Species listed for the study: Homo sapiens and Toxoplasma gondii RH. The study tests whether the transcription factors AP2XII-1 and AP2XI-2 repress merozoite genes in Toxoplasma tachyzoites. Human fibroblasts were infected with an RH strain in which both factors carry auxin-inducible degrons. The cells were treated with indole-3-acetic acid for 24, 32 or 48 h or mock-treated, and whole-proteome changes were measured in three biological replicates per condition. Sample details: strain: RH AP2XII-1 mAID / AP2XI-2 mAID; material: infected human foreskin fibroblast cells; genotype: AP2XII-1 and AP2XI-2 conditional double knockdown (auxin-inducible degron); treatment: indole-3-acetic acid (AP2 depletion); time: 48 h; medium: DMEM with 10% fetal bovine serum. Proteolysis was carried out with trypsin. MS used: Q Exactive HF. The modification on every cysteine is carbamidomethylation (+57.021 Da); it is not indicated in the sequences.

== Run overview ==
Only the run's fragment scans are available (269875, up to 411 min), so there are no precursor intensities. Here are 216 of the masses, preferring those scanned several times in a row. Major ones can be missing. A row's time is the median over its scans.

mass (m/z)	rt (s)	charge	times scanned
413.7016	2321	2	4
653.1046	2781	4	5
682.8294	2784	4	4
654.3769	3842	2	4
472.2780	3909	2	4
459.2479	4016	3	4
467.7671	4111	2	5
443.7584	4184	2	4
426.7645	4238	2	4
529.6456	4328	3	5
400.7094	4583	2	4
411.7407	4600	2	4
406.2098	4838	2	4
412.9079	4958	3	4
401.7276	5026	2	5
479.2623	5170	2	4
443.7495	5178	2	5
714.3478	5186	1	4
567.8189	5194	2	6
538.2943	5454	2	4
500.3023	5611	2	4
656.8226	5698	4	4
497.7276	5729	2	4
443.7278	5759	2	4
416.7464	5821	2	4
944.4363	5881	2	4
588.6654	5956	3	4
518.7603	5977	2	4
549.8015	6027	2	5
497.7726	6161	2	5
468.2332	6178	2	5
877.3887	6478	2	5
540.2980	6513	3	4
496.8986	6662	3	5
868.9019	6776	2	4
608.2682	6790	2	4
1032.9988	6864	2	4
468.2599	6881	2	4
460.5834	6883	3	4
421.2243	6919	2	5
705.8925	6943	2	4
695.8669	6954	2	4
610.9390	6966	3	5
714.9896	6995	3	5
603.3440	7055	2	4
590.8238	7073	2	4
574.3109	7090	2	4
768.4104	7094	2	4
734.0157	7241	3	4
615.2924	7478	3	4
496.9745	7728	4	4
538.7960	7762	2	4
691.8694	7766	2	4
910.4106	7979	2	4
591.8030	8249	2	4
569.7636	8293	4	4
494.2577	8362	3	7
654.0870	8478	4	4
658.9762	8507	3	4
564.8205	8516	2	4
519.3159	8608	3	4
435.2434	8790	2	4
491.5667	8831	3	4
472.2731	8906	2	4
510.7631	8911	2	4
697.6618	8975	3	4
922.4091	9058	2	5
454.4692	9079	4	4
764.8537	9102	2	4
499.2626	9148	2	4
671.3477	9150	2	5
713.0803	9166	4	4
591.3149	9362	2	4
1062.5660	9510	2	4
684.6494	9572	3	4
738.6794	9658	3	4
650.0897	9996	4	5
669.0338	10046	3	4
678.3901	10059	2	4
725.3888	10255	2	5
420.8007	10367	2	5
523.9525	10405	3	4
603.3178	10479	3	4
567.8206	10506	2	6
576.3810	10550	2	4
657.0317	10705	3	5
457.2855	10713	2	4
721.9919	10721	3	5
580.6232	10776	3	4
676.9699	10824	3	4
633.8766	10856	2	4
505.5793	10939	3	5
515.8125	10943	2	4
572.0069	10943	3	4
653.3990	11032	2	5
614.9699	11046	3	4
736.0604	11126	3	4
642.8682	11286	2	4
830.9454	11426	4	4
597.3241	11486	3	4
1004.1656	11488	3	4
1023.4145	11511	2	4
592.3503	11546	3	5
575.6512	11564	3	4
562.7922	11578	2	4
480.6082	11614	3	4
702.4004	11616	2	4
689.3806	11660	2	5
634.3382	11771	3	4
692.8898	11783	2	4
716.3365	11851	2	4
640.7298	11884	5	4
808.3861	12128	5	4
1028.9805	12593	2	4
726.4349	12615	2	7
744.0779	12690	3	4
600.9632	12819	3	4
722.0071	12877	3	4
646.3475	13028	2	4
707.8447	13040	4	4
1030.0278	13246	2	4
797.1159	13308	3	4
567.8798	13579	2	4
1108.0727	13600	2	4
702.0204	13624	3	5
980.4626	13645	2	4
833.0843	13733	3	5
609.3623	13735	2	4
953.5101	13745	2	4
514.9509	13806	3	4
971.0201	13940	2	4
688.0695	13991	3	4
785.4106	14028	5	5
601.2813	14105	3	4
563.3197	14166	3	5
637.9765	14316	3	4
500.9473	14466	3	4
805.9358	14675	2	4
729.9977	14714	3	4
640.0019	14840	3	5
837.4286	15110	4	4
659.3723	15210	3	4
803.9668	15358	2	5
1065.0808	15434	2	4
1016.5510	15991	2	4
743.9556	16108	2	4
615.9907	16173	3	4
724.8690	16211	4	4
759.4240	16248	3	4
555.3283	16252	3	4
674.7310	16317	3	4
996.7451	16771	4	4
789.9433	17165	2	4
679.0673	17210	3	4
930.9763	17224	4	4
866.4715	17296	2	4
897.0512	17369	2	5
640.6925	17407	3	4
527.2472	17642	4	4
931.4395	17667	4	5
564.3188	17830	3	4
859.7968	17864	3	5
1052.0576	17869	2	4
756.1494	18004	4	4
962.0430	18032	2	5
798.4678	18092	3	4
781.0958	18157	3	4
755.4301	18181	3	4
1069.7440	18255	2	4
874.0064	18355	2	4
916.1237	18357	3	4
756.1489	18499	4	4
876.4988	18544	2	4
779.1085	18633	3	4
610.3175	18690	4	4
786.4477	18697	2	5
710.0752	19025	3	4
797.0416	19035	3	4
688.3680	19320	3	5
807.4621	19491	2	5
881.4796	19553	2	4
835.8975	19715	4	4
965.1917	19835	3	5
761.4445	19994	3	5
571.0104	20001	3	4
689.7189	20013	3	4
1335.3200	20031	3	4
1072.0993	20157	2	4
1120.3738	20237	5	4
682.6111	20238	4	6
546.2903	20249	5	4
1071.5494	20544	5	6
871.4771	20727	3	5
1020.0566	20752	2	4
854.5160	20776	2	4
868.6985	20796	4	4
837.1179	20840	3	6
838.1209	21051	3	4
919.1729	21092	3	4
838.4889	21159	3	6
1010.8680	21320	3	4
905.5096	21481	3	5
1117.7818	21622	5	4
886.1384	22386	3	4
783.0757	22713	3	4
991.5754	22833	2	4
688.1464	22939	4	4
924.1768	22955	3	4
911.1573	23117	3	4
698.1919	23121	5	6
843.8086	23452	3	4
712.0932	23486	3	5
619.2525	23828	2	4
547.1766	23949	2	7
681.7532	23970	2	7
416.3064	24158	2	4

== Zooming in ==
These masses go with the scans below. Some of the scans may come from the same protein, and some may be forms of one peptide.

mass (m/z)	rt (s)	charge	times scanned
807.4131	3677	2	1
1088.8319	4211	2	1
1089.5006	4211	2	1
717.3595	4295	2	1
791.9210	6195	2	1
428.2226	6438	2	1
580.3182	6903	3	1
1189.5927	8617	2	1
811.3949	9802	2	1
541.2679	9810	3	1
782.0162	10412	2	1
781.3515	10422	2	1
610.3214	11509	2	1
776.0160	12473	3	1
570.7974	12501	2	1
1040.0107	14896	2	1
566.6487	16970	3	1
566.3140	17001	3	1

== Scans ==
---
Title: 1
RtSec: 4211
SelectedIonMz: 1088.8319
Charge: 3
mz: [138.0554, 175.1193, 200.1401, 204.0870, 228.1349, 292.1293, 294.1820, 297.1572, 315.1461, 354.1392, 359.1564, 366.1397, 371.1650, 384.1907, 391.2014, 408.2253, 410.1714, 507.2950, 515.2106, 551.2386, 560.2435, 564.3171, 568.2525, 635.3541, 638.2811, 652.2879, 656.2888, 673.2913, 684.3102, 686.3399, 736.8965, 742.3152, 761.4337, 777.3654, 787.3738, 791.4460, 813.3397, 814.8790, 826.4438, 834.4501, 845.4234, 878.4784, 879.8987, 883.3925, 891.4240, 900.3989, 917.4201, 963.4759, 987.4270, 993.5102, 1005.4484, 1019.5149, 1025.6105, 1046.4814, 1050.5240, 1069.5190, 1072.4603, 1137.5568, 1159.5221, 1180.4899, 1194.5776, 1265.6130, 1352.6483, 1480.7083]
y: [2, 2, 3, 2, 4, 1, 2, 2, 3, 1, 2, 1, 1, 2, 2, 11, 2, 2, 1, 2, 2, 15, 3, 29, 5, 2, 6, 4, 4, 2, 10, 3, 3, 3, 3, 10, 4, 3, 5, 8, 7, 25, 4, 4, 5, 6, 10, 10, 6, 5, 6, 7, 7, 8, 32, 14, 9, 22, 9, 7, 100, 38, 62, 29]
Top hit: NLSSPSSSSASSSAYQGGQGASAGSGDSGVAGVNFK as its M+1 isotope, strong
Identified fragments: y2 294.18 | y3 408.23 | y4 507.30 | y5 564.32 | y6 635.35 | y8 791.45 | y9 878.48 | y10 993.51 | y11 1050.52 | y12 1137.56 | y13 1194.58 | y14 1265.61 | y15 1352.65 | y17 1480.71 | b2 228.13 | b11 1005.45 | y3-NH3 391.20 | y21-NH3^2+ 917.42 | b3-H2O 297.16 | b4-H2O 384.19 | b7-NH3 656.29 | a2 200.14 | internal YQ 292.13 | internal SSPS 359.16

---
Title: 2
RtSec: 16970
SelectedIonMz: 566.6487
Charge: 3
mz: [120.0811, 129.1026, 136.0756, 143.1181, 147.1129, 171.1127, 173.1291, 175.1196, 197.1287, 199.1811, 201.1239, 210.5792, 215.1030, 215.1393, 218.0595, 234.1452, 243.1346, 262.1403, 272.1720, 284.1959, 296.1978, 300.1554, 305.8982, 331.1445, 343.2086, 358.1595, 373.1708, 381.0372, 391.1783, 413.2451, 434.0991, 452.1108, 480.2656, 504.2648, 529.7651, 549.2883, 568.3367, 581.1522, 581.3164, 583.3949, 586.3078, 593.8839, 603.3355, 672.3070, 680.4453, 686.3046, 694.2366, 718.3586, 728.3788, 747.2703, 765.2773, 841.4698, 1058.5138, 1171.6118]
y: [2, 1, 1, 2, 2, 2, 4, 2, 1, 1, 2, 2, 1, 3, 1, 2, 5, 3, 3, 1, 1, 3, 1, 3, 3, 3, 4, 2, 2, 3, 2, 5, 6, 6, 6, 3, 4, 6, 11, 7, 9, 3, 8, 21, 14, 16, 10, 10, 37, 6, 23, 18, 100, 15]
Top hit: LGLELIGCIFTHAPR as its M+1 isotope, very strong
Identified fragments: y1 175.12 | y2 272.17 | y3 343.21 | y4 480.27 | y5 581.32 | y6 728.38 | y7 841.47 | y9 1058.51 | y9^2+ 529.77 | y10 1171.61 | y10^2+ 586.31 | b2 171.11 | b3 284.20 | b4 413.25 | a2 143.12 | internal LE-CO 215.14 | internal GC 218.06 | internal LE 243.13 | internal GLE 300.16 | internal IGC 331.14 | immonium F 120.08

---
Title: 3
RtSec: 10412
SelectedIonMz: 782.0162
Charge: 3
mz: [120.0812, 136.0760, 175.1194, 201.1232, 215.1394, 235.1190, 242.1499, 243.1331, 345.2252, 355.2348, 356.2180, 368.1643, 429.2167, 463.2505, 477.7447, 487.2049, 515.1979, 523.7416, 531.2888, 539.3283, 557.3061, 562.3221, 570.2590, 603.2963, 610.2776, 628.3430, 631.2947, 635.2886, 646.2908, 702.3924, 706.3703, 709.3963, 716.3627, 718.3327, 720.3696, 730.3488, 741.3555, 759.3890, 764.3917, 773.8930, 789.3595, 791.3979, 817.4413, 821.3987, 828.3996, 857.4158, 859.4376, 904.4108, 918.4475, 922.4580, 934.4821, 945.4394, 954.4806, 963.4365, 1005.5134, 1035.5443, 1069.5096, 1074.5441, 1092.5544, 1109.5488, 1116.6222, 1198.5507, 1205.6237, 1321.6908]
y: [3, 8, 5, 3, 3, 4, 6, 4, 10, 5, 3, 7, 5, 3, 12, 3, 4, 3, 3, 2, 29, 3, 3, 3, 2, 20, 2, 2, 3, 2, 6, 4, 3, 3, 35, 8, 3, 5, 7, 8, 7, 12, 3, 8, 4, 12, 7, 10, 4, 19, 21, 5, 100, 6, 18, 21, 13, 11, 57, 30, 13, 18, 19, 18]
Top hit: FGYM(ox)FGYYVEDPHYPDGIR as its M+2 isotope, very strong
Identified fragments: y1 175.12 | y3 345.23 | y5 557.31 | y6 720.37 | y7^2+ 429.22 | y8 954.48 | y8^2+ 477.74 | y9 1069.51 | y10 1198.55 | b3 368.16 | b4 515.20 | a4 487.20 | immonium F 120.08 | immonium Y 136.08

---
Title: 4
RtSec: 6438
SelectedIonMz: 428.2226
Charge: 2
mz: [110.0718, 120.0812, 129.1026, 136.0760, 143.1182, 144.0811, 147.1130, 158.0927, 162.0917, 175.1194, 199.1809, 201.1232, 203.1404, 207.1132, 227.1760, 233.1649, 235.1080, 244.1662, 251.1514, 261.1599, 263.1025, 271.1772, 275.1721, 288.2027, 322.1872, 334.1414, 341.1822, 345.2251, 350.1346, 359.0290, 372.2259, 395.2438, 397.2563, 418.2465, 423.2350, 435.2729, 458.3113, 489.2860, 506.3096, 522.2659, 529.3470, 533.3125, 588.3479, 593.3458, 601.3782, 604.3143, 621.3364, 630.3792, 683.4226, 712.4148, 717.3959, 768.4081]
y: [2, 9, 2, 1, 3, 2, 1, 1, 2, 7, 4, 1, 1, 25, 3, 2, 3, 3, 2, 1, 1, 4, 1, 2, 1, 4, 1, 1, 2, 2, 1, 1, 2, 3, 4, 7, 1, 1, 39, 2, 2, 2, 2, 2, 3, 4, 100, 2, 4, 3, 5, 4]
Top hit: SFDAFLR, very strong
Identified fragments: y1 175.12 | y2 288.20 | y3 435.27 | y4 506.31 | y5 621.34 | y6 768.41 | b2 235.11 | b3 350.13 | y1-NH3 158.09 | y2-NH3 271.18 | y3-NH3 418.25 | y4-NH3 489.29 | y5-NH3 604.31 | a2 207.11 | internal FL-CO 233.16 | internal FL 261.16 | internal FD 263.10 | internal FDA 334.14 | immonium F 120.08

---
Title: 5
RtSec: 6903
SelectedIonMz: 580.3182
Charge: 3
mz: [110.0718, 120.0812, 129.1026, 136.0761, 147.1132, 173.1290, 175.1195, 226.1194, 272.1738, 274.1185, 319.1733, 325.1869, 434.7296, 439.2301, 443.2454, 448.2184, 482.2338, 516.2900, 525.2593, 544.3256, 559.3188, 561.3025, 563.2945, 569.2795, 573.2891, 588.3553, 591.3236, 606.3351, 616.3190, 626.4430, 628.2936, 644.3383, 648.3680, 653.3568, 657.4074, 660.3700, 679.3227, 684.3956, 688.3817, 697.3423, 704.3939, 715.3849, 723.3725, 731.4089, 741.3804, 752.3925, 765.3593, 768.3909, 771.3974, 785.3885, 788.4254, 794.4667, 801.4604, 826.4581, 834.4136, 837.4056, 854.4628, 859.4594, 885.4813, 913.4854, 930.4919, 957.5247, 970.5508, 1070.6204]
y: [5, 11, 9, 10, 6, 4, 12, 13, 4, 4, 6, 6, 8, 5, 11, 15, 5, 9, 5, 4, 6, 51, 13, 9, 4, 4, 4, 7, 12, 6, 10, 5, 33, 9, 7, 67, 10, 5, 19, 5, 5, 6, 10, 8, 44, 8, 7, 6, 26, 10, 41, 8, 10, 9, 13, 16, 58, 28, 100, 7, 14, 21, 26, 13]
Top hit: SPEKGELLPQVLESGR, very strong
Identified fragments: y1 175.12 | y3 319.17 | y4 448.22 | y5 561.30 | y6 660.37 | y7 788.43 | y8 885.48 | y8^2+ 443.25 | y15^2+ 826.46 | b6 628.29 | b7 741.38 | b8 854.46 | y7-NH3 771.40 | y8-NH3^2+ 434.73 | b7-H2O 723.37 | internal PQ 226.12 | internal PQV 325.19

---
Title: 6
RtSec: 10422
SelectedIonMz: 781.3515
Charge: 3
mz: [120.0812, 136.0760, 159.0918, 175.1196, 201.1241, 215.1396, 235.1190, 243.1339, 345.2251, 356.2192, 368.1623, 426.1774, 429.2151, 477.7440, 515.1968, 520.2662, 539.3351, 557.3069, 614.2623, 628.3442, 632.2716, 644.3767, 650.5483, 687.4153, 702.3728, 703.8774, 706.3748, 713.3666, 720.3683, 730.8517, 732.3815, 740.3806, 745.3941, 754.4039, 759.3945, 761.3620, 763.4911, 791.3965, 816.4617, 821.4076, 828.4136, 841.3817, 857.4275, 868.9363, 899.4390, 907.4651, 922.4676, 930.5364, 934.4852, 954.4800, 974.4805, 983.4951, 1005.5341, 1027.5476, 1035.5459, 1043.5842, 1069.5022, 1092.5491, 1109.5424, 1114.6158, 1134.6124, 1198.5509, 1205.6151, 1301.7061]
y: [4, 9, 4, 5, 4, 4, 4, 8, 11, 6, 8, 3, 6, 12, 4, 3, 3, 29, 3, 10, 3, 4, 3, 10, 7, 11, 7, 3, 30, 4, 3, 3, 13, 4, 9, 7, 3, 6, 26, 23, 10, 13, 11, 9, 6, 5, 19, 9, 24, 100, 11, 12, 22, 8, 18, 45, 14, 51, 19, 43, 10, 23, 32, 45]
Top hit: FGYM(ox)FGYYVEDPHYPDGIR, very strong
Identified fragments: y1 175.12 | y3 345.23 | y5 557.31 | y6 720.37 | y7 857.43 | y7^2+ 429.22 | y8 954.48 | y8^2+ 477.74 | y9 1069.50 | y10 1198.55 | y12^2+ 730.85 | b3 368.16 | b4 515.20 | immonium F 120.08 | immonium Y 136.08

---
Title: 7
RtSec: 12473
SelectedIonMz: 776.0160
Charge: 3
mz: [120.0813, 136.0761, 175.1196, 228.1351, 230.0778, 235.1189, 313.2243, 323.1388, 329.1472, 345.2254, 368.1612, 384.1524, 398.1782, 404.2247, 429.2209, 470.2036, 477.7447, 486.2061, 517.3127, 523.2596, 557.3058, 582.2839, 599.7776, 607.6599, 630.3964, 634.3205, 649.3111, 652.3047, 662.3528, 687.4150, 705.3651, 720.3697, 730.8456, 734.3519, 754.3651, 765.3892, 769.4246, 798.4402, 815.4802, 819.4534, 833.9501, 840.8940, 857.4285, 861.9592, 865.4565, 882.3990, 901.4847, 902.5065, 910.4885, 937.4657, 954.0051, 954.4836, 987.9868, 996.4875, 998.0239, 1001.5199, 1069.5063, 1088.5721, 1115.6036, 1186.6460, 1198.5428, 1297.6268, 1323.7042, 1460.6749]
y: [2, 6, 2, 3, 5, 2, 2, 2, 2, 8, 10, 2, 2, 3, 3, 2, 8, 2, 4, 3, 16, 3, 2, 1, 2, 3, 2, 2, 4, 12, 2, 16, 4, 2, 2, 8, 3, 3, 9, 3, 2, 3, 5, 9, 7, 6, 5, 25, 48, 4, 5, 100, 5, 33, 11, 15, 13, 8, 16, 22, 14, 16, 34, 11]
Compared with scan 6, this peptide measures about 16.01 Da lighter. Recurring here: scan 6's y6, y7, y7^2+, y8, y8^2+, y9, y10 and y12^2+.
Top hit: FGYMFGYYVEDPHYPDGIR, very strong
Identified fragments: y1 175.12 | y3 345.23 | y5 557.31 | y6 720.37 | y7 857.43 | y7^2+ 429.22 | y8 954.48 | y8^2+ 477.74 | y9 1069.51 | y10 1198.54 | y10^2+ 599.78 | y11 1297.63 | y11^2+ 649.31 | y12 1460.67 | y12^2+ 730.85 | y14^2+ 840.89 | b3 368.16 | y8-NH3 937.47 | internal PH 235.12 | immonium F 120.08 | immonium Y 136.08

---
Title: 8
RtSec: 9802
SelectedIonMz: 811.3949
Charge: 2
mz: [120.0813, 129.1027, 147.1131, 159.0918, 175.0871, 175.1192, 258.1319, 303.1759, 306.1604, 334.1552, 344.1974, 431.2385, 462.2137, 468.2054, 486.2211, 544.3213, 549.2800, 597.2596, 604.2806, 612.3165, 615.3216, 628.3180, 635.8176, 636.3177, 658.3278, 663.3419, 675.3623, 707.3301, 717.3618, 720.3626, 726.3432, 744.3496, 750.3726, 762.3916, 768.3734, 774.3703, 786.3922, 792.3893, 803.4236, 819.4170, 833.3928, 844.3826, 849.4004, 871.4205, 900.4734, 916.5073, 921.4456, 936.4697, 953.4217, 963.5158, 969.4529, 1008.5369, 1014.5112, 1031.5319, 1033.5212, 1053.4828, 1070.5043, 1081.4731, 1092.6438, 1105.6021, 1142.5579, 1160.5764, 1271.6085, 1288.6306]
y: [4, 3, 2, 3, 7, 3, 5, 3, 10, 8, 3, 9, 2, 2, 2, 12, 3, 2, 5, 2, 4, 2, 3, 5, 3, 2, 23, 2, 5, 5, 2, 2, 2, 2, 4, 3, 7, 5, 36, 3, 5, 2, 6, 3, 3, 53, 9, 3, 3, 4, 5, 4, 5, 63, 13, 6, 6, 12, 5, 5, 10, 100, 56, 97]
Top hit: FWQEDLQMLQQR, very strong
Identified fragments: y1 175.12 | y2 303.18 | y3 431.24 | y4 544.32 | y5 675.36 | y6 803.42 | y7 916.51 | y8 1031.53 | y9 1160.58 | y10 1288.63 | b2 334.16 | b3 462.21 | y6-NH3 786.39 | y8-NH3 1014.51 | y9-H2O 1142.56 | y10-NH3 1271.61 | y10-H2O^2+ 635.82 | a2 306.16 | internal QEDL 486.22 | immonium F 120.08 | immonium W 159.09 | y10-H2O^2+ isotope 636.32

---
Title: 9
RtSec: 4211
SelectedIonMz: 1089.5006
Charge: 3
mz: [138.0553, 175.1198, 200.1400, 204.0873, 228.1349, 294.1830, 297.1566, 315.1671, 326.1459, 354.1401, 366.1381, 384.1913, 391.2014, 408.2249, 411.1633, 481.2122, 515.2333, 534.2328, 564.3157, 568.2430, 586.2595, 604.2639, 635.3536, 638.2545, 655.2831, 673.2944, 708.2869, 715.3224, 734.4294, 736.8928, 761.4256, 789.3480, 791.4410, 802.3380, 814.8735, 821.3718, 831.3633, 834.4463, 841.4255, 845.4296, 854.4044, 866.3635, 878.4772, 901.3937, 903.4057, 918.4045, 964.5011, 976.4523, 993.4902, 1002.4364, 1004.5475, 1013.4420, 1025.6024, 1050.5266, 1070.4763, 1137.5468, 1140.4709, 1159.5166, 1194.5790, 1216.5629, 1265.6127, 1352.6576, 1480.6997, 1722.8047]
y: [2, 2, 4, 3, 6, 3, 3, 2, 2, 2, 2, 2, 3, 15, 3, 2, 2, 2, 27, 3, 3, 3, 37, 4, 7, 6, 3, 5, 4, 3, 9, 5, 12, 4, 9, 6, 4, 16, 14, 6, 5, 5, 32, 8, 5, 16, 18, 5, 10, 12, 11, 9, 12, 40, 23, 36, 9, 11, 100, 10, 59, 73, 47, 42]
Top hit: NLSSPSSSSASSSAYQGGQGASAGSGDSGVAGVNFK as its M+3 isotope, very strong
Identified fragments: y2 294.18 | y3 408.22 | y5 564.32 | y6 635.35 | y7 734.43 | y8 791.44 | y9 878.48 | y10 993.49 | y11 1050.53 | y12 1137.55 | y13 1194.58 | y14 1265.61 | y15 1352.66 | y17 1480.70 | y20 1722.80 | b2 228.13 | b3 315.17 | b10 918.40 | y3-NH3 391.20 | b3-H2O 297.16 | b4-H2O 384.19 | b10-NH3 901.39 | a2 200.14

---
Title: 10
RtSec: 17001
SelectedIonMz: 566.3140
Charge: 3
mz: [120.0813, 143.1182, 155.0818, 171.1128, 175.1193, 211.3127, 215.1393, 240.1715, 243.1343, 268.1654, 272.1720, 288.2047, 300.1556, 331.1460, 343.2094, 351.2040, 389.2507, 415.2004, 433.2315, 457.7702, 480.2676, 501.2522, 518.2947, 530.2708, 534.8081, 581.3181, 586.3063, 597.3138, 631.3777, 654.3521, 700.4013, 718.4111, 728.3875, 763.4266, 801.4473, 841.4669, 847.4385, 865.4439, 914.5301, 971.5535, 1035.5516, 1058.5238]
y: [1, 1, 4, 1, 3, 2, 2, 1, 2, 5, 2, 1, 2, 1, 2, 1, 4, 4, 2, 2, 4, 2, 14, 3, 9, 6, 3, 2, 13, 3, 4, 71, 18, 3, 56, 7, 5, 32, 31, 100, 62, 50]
Top hit: LGLELIGCIFTHAPR, very strong
Identified fragments: y1 175.12 | y2 272.17 | y3 343.21 | y4 480.27 | y5 581.32 | y6 728.39 | y7 841.47 | y8^2+ 501.25 | y9 1058.52 | y10^2+ 586.31 | b2 171.11 | a2 143.12 | immonium F 120.08

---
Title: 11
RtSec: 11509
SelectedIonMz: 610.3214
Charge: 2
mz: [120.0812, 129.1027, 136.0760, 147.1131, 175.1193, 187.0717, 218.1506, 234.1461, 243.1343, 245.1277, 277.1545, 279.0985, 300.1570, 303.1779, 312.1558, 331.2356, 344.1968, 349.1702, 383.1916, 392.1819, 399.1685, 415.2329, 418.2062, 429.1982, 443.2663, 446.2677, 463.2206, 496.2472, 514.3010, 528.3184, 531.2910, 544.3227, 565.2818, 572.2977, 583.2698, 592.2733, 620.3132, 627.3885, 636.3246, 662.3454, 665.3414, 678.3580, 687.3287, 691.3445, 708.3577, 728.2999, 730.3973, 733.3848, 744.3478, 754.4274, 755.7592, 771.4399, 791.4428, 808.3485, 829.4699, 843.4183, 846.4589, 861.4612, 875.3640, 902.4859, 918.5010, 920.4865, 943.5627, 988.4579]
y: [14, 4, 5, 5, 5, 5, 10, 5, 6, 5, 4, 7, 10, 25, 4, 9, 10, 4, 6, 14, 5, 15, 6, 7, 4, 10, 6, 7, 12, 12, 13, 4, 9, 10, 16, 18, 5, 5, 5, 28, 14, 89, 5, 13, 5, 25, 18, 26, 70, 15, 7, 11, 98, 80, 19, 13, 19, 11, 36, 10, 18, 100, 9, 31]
Top hit: DALEIFLDQR, very strong
Identified fragments: y1 175.12 | y2 303.18 | y3 418.21 | y4 531.29 | y5 678.36 | y6 791.44 | y7 920.49 | b2 187.07 | b3 300.16 | b4 429.20 | immonium F 120.08
Probable co-eluting peptide: VPFVAISGFVGDNM(ox)VEK (3+), giving y1 147.11 | b3 344.20 | b4 443.27 | b5 514.30 | b6 627.39 | b8 771.44 | y7 808.35

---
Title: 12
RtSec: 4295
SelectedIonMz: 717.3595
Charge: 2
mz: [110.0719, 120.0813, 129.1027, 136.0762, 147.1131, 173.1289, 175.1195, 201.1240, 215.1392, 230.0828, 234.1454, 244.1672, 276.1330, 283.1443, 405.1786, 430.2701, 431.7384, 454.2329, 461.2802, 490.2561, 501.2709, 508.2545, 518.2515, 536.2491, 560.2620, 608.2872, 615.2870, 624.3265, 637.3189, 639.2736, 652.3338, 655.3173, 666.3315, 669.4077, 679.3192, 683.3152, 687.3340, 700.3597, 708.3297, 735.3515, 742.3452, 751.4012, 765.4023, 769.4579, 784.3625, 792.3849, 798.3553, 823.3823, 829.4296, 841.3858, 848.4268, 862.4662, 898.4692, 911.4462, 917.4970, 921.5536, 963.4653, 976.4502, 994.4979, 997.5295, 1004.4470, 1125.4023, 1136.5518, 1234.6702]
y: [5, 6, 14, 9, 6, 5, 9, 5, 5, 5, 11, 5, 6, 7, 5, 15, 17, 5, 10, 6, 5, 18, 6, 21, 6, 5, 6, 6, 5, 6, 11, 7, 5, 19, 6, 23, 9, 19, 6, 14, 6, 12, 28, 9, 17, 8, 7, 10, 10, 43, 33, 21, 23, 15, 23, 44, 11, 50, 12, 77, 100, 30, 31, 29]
Top hit: (pyro)-QVSTHFTGYPVSK, very strong
Identified fragments: y1 147.11 | y2 234.15 | y4 430.27 | y7 751.40 | y8 898.47 | b5 536.25 | b6 683.32 | b7 784.36 | b8 841.39 | b9 1004.45 | y1-H2O 129.10 | b8-H2O 823.38 | a5 508.25 | a6 655.32 | a9 976.45 | immonium H 110.07 | immonium F 120.08 | immonium Y 136.08

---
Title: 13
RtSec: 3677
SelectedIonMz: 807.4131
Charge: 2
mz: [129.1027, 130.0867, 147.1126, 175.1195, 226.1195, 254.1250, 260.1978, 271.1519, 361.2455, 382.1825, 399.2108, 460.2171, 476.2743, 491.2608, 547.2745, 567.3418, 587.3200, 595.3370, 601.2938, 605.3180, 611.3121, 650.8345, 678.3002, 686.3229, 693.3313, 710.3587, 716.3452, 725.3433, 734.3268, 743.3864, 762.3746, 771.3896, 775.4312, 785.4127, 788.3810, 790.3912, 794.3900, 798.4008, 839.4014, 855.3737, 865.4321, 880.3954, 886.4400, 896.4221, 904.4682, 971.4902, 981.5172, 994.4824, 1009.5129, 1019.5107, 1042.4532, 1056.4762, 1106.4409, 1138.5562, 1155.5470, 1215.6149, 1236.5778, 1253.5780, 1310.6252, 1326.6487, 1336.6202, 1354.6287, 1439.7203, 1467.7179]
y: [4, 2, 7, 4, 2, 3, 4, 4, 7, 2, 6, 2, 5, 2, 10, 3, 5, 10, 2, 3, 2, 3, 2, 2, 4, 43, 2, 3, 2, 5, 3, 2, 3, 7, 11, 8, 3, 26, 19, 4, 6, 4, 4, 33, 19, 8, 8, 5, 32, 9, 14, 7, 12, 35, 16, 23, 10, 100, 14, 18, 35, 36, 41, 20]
Top hit: NRQPVDEGLEDTLK, very strong
Identified fragments: y1 147.11 | y2 260.20 | y3 361.25 | y4 476.27 | y5 605.32 | y7 775.43 | y8 904.47 | y11 1215.61 | b2 271.15 | b3 399.21 | b5 595.34 | b6 710.36 | b7 839.40 | b8 896.42 | b9 1009.51 | b10 1138.56 | b11 1253.58 | b12 1354.63 | b13 1467.72 | y1-H2O 129.10 | y1-NH3 130.09 | y8-H2O 886.44 | y12-NH3 1326.65 | b2-NH3 254.13 | b3-NH3 382.18 | b6-NH3 693.33 | b12-H2O 1336.62 | b13-H2O^2+ 725.34 | a5 567.34 | a9 981.52 | a13 1439.72 | p-H2O^2+ 798.40 | internal QP 226.12

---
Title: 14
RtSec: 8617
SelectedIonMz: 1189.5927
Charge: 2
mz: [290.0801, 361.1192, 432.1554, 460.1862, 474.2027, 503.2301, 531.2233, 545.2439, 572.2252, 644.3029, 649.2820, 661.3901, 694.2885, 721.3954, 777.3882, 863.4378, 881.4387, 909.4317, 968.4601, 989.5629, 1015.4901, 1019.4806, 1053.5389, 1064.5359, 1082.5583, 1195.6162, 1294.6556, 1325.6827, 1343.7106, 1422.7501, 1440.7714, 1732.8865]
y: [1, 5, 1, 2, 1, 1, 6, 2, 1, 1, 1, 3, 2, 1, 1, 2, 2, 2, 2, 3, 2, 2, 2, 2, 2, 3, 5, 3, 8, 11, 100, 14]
Top hit: AVCEAIYEPPQENTLTSLNVK as its M+2 isotope, strong
Identified fragments: y6 661.39 | y9 989.56 | y12 1343.71 | y13 1440.77 | y15 1732.89 | b4 460.19 | b5 531.22 | b6 644.30 | y13-H2O 1422.75 | a5 503.23 | internal CE 290.08 | internal CEA 361.12 | internal CEAI 474.20

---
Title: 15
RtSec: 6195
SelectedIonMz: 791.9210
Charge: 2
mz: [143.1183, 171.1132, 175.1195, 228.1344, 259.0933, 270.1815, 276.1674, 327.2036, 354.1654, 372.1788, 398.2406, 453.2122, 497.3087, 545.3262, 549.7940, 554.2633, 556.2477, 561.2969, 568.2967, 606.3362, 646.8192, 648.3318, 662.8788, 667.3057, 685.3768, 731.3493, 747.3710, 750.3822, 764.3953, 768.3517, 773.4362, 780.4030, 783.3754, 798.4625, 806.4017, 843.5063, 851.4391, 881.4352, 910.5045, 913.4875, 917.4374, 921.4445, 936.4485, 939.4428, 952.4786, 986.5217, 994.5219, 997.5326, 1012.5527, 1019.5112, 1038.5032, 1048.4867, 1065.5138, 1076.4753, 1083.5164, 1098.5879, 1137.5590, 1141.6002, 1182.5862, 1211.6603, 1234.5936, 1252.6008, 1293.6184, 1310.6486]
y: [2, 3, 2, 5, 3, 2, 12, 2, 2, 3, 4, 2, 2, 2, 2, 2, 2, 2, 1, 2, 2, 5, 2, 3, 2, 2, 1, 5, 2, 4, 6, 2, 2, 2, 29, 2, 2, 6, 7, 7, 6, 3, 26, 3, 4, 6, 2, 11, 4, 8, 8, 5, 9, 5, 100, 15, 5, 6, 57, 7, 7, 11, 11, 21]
Top hit: EELLTSHEVVDLAK, very strong
Identified fragments: y5 545.33 | y7 773.44 | y8 910.50 | y9 997.53 | y10 1098.59 | y10^2+ 549.79 | y11 1211.66 | y11^2+ 606.34 | y12^2+ 662.88 | b2 259.09 | b3 372.18 | b8 939.44 | b9 1038.50 | b10 1137.56 | b11 1252.60 | b3-H2O 354.17 | b5-H2O 568.30 | b8-H2O 921.44 | b11-H2O 1234.59 | internal SHEV 453.21
Probable co-eluting peptide: AVDASEVDIYHLPR (2+), giving b2 171.11 | y1 175.12 | y5 685.38 | y6 798.46 | y7 913.49 | y8 1012.55 | y9 1141.60

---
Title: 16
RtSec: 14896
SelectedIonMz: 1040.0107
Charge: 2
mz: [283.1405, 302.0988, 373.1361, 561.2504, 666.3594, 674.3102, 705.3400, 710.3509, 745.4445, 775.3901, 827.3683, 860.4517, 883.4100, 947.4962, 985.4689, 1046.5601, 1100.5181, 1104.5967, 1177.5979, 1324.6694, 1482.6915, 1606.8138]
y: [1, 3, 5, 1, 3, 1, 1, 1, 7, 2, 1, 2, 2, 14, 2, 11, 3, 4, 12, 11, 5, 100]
Top hit: DGEAVPNAFMVSDMGVALVR as its M+1 isotope, strong
Identified fragments: y7 745.44 | y8 860.45 | y9 947.50 | y10 1046.56 | y11 1177.60 | y12 1324.67 | y15 1606.81 | b3 302.10 | b4 373.14 | b9-H2O 883.41 | internal PNA 283.14 | internal PNAFM 561.25

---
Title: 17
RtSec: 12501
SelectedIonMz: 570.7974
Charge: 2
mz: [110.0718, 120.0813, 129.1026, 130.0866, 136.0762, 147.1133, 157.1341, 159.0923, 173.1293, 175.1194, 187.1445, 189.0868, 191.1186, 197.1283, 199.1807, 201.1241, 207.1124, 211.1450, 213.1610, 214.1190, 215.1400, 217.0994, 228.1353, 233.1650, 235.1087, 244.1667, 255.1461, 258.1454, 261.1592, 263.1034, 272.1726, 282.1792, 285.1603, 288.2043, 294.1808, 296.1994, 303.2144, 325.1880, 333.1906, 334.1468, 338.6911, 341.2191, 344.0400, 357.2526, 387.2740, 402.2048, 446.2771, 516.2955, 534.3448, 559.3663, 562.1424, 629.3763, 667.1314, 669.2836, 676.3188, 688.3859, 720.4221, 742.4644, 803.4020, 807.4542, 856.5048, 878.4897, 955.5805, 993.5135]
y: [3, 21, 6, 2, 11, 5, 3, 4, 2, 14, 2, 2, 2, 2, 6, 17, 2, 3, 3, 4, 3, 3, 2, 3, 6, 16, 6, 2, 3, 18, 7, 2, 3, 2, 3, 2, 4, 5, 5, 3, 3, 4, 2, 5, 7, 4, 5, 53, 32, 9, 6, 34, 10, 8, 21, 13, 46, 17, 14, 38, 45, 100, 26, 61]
Top hit: FDASWFIVR, very strong
Identified fragments: y1 175.12 | y3 387.27 | y4 534.34 | y5 720.42 | y6 807.45 | y7 878.49 | y8 993.51 | b2 263.10 | a2 235.11 | internal IV 213.16 | internal FI-CO 233.17 | internal FI 261.16 | immonium F 120.08 | immonium W 159.09
Probable co-eluting peptide: LAVNLIPFPR (2+), giving y2 272.17 | y4 516.30 | y5 629.38 | y6 742.46 | y7 856.50 | y8 955.58

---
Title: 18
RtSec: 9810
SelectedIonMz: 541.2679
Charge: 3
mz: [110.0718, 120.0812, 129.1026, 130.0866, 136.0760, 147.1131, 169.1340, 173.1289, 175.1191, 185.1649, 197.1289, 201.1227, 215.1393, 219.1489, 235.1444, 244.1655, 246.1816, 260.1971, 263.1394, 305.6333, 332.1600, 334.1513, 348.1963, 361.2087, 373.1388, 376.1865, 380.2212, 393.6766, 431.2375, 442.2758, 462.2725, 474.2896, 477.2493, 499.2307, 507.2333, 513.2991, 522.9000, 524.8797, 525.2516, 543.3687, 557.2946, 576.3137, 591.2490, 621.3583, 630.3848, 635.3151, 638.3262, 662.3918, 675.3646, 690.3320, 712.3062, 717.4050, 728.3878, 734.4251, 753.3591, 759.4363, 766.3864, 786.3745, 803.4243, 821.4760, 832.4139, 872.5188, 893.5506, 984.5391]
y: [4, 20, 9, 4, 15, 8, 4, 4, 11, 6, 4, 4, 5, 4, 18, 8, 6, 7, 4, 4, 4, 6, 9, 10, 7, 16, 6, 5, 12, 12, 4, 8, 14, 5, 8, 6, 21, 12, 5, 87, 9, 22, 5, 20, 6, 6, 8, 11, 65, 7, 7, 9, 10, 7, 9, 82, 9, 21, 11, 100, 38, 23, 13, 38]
The same neutral mass as scan 8, at another charge and at about the same time. Shared peaks include that scan's b2, y1, y3, y5 and y6.
Top hit: FWQEDLQMLQQR, strong
Identified fragments: y1 175.12 | y3 431.24 | y5 675.36 | y6 803.42 | b2 334.15 | b4 591.25 | immonium F 120.08

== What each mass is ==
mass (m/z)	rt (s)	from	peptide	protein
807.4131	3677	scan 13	NRQPVDEGLEDTLK	NPL4 family protein (B9PI69)
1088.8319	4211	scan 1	NLSSPSSSSASSSAYQGGQGASAGSGDSGVAGVNFK as its M+1 isotope	NPL4 family protein (B9PI69)
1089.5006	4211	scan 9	NLSSPSSSSASSSAYQGGQGASAGSGDSGVAGVNFK as its M+3 isotope	NPL4 family protein (B9PI69)
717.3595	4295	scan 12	(pyro)-QVSTHFTGYPVSK	NPL4 family protein (B9PI69)
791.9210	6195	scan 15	EELLTSHEVVDLAK	NPL4 family protein (B9PI69)
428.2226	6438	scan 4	SFDAFLR	NPL4 family protein (B9PI69)
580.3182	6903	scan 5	SPEKGELLPQVLESGR	NPL4 family protein (B9PI69)
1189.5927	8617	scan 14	AVCEAIYEPPQENTLTSLNVK as its M+2 isotope	NPL4 family protein (B9PI69)
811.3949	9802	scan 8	FWQEDLQMLQQR	NPL4 family protein (B9PI69)
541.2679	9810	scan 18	FWQEDLQMLQQR	NPL4 family protein (B9PI69)
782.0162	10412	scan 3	FGYM(ox)FGYYVEDPHYPDGIR as its M+2 isotope	NPL4 family protein (B9PI69)
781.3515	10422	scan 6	FGYM(ox)FGYYVEDPHYPDGIR	NPL4 family protein (B9PI69)
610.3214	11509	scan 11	DALEIFLDQR	NPL4 family protein (B9PI69)
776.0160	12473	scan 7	FGYMFGYYVEDPHYPDGIR	NPL4 family protein (B9PI69)
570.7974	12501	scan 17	FDASWFIVR	NPL4 family protein (B9PI69)
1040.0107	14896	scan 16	DGEAVPNAFMVSDMGVALVR as its M+1 isotope	NPL4 family protein (B9PI69)
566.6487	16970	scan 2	LGLELIGCIFTHAPR as its M+1 isotope	NPL4 family protein (B9PI69)
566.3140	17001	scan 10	LGLELIGCIFTHAPR	NPL4 family protein (B9PI69)

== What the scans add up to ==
- Scans 1, 2, 3, 4, 5, 6, 7, 8, 9, 10, 11, 12, 13, 14, 15, 16, 17 and 18: 13 peptides of NPL4 family protein (BN1205_018790, B9PI69, Toxoplasma gondii). These scans cover residues 42-51, 109-151, 210-261, 277-305, 311-323, 337-356, 374-389, 394-402 and 486-499 of its 502 residues.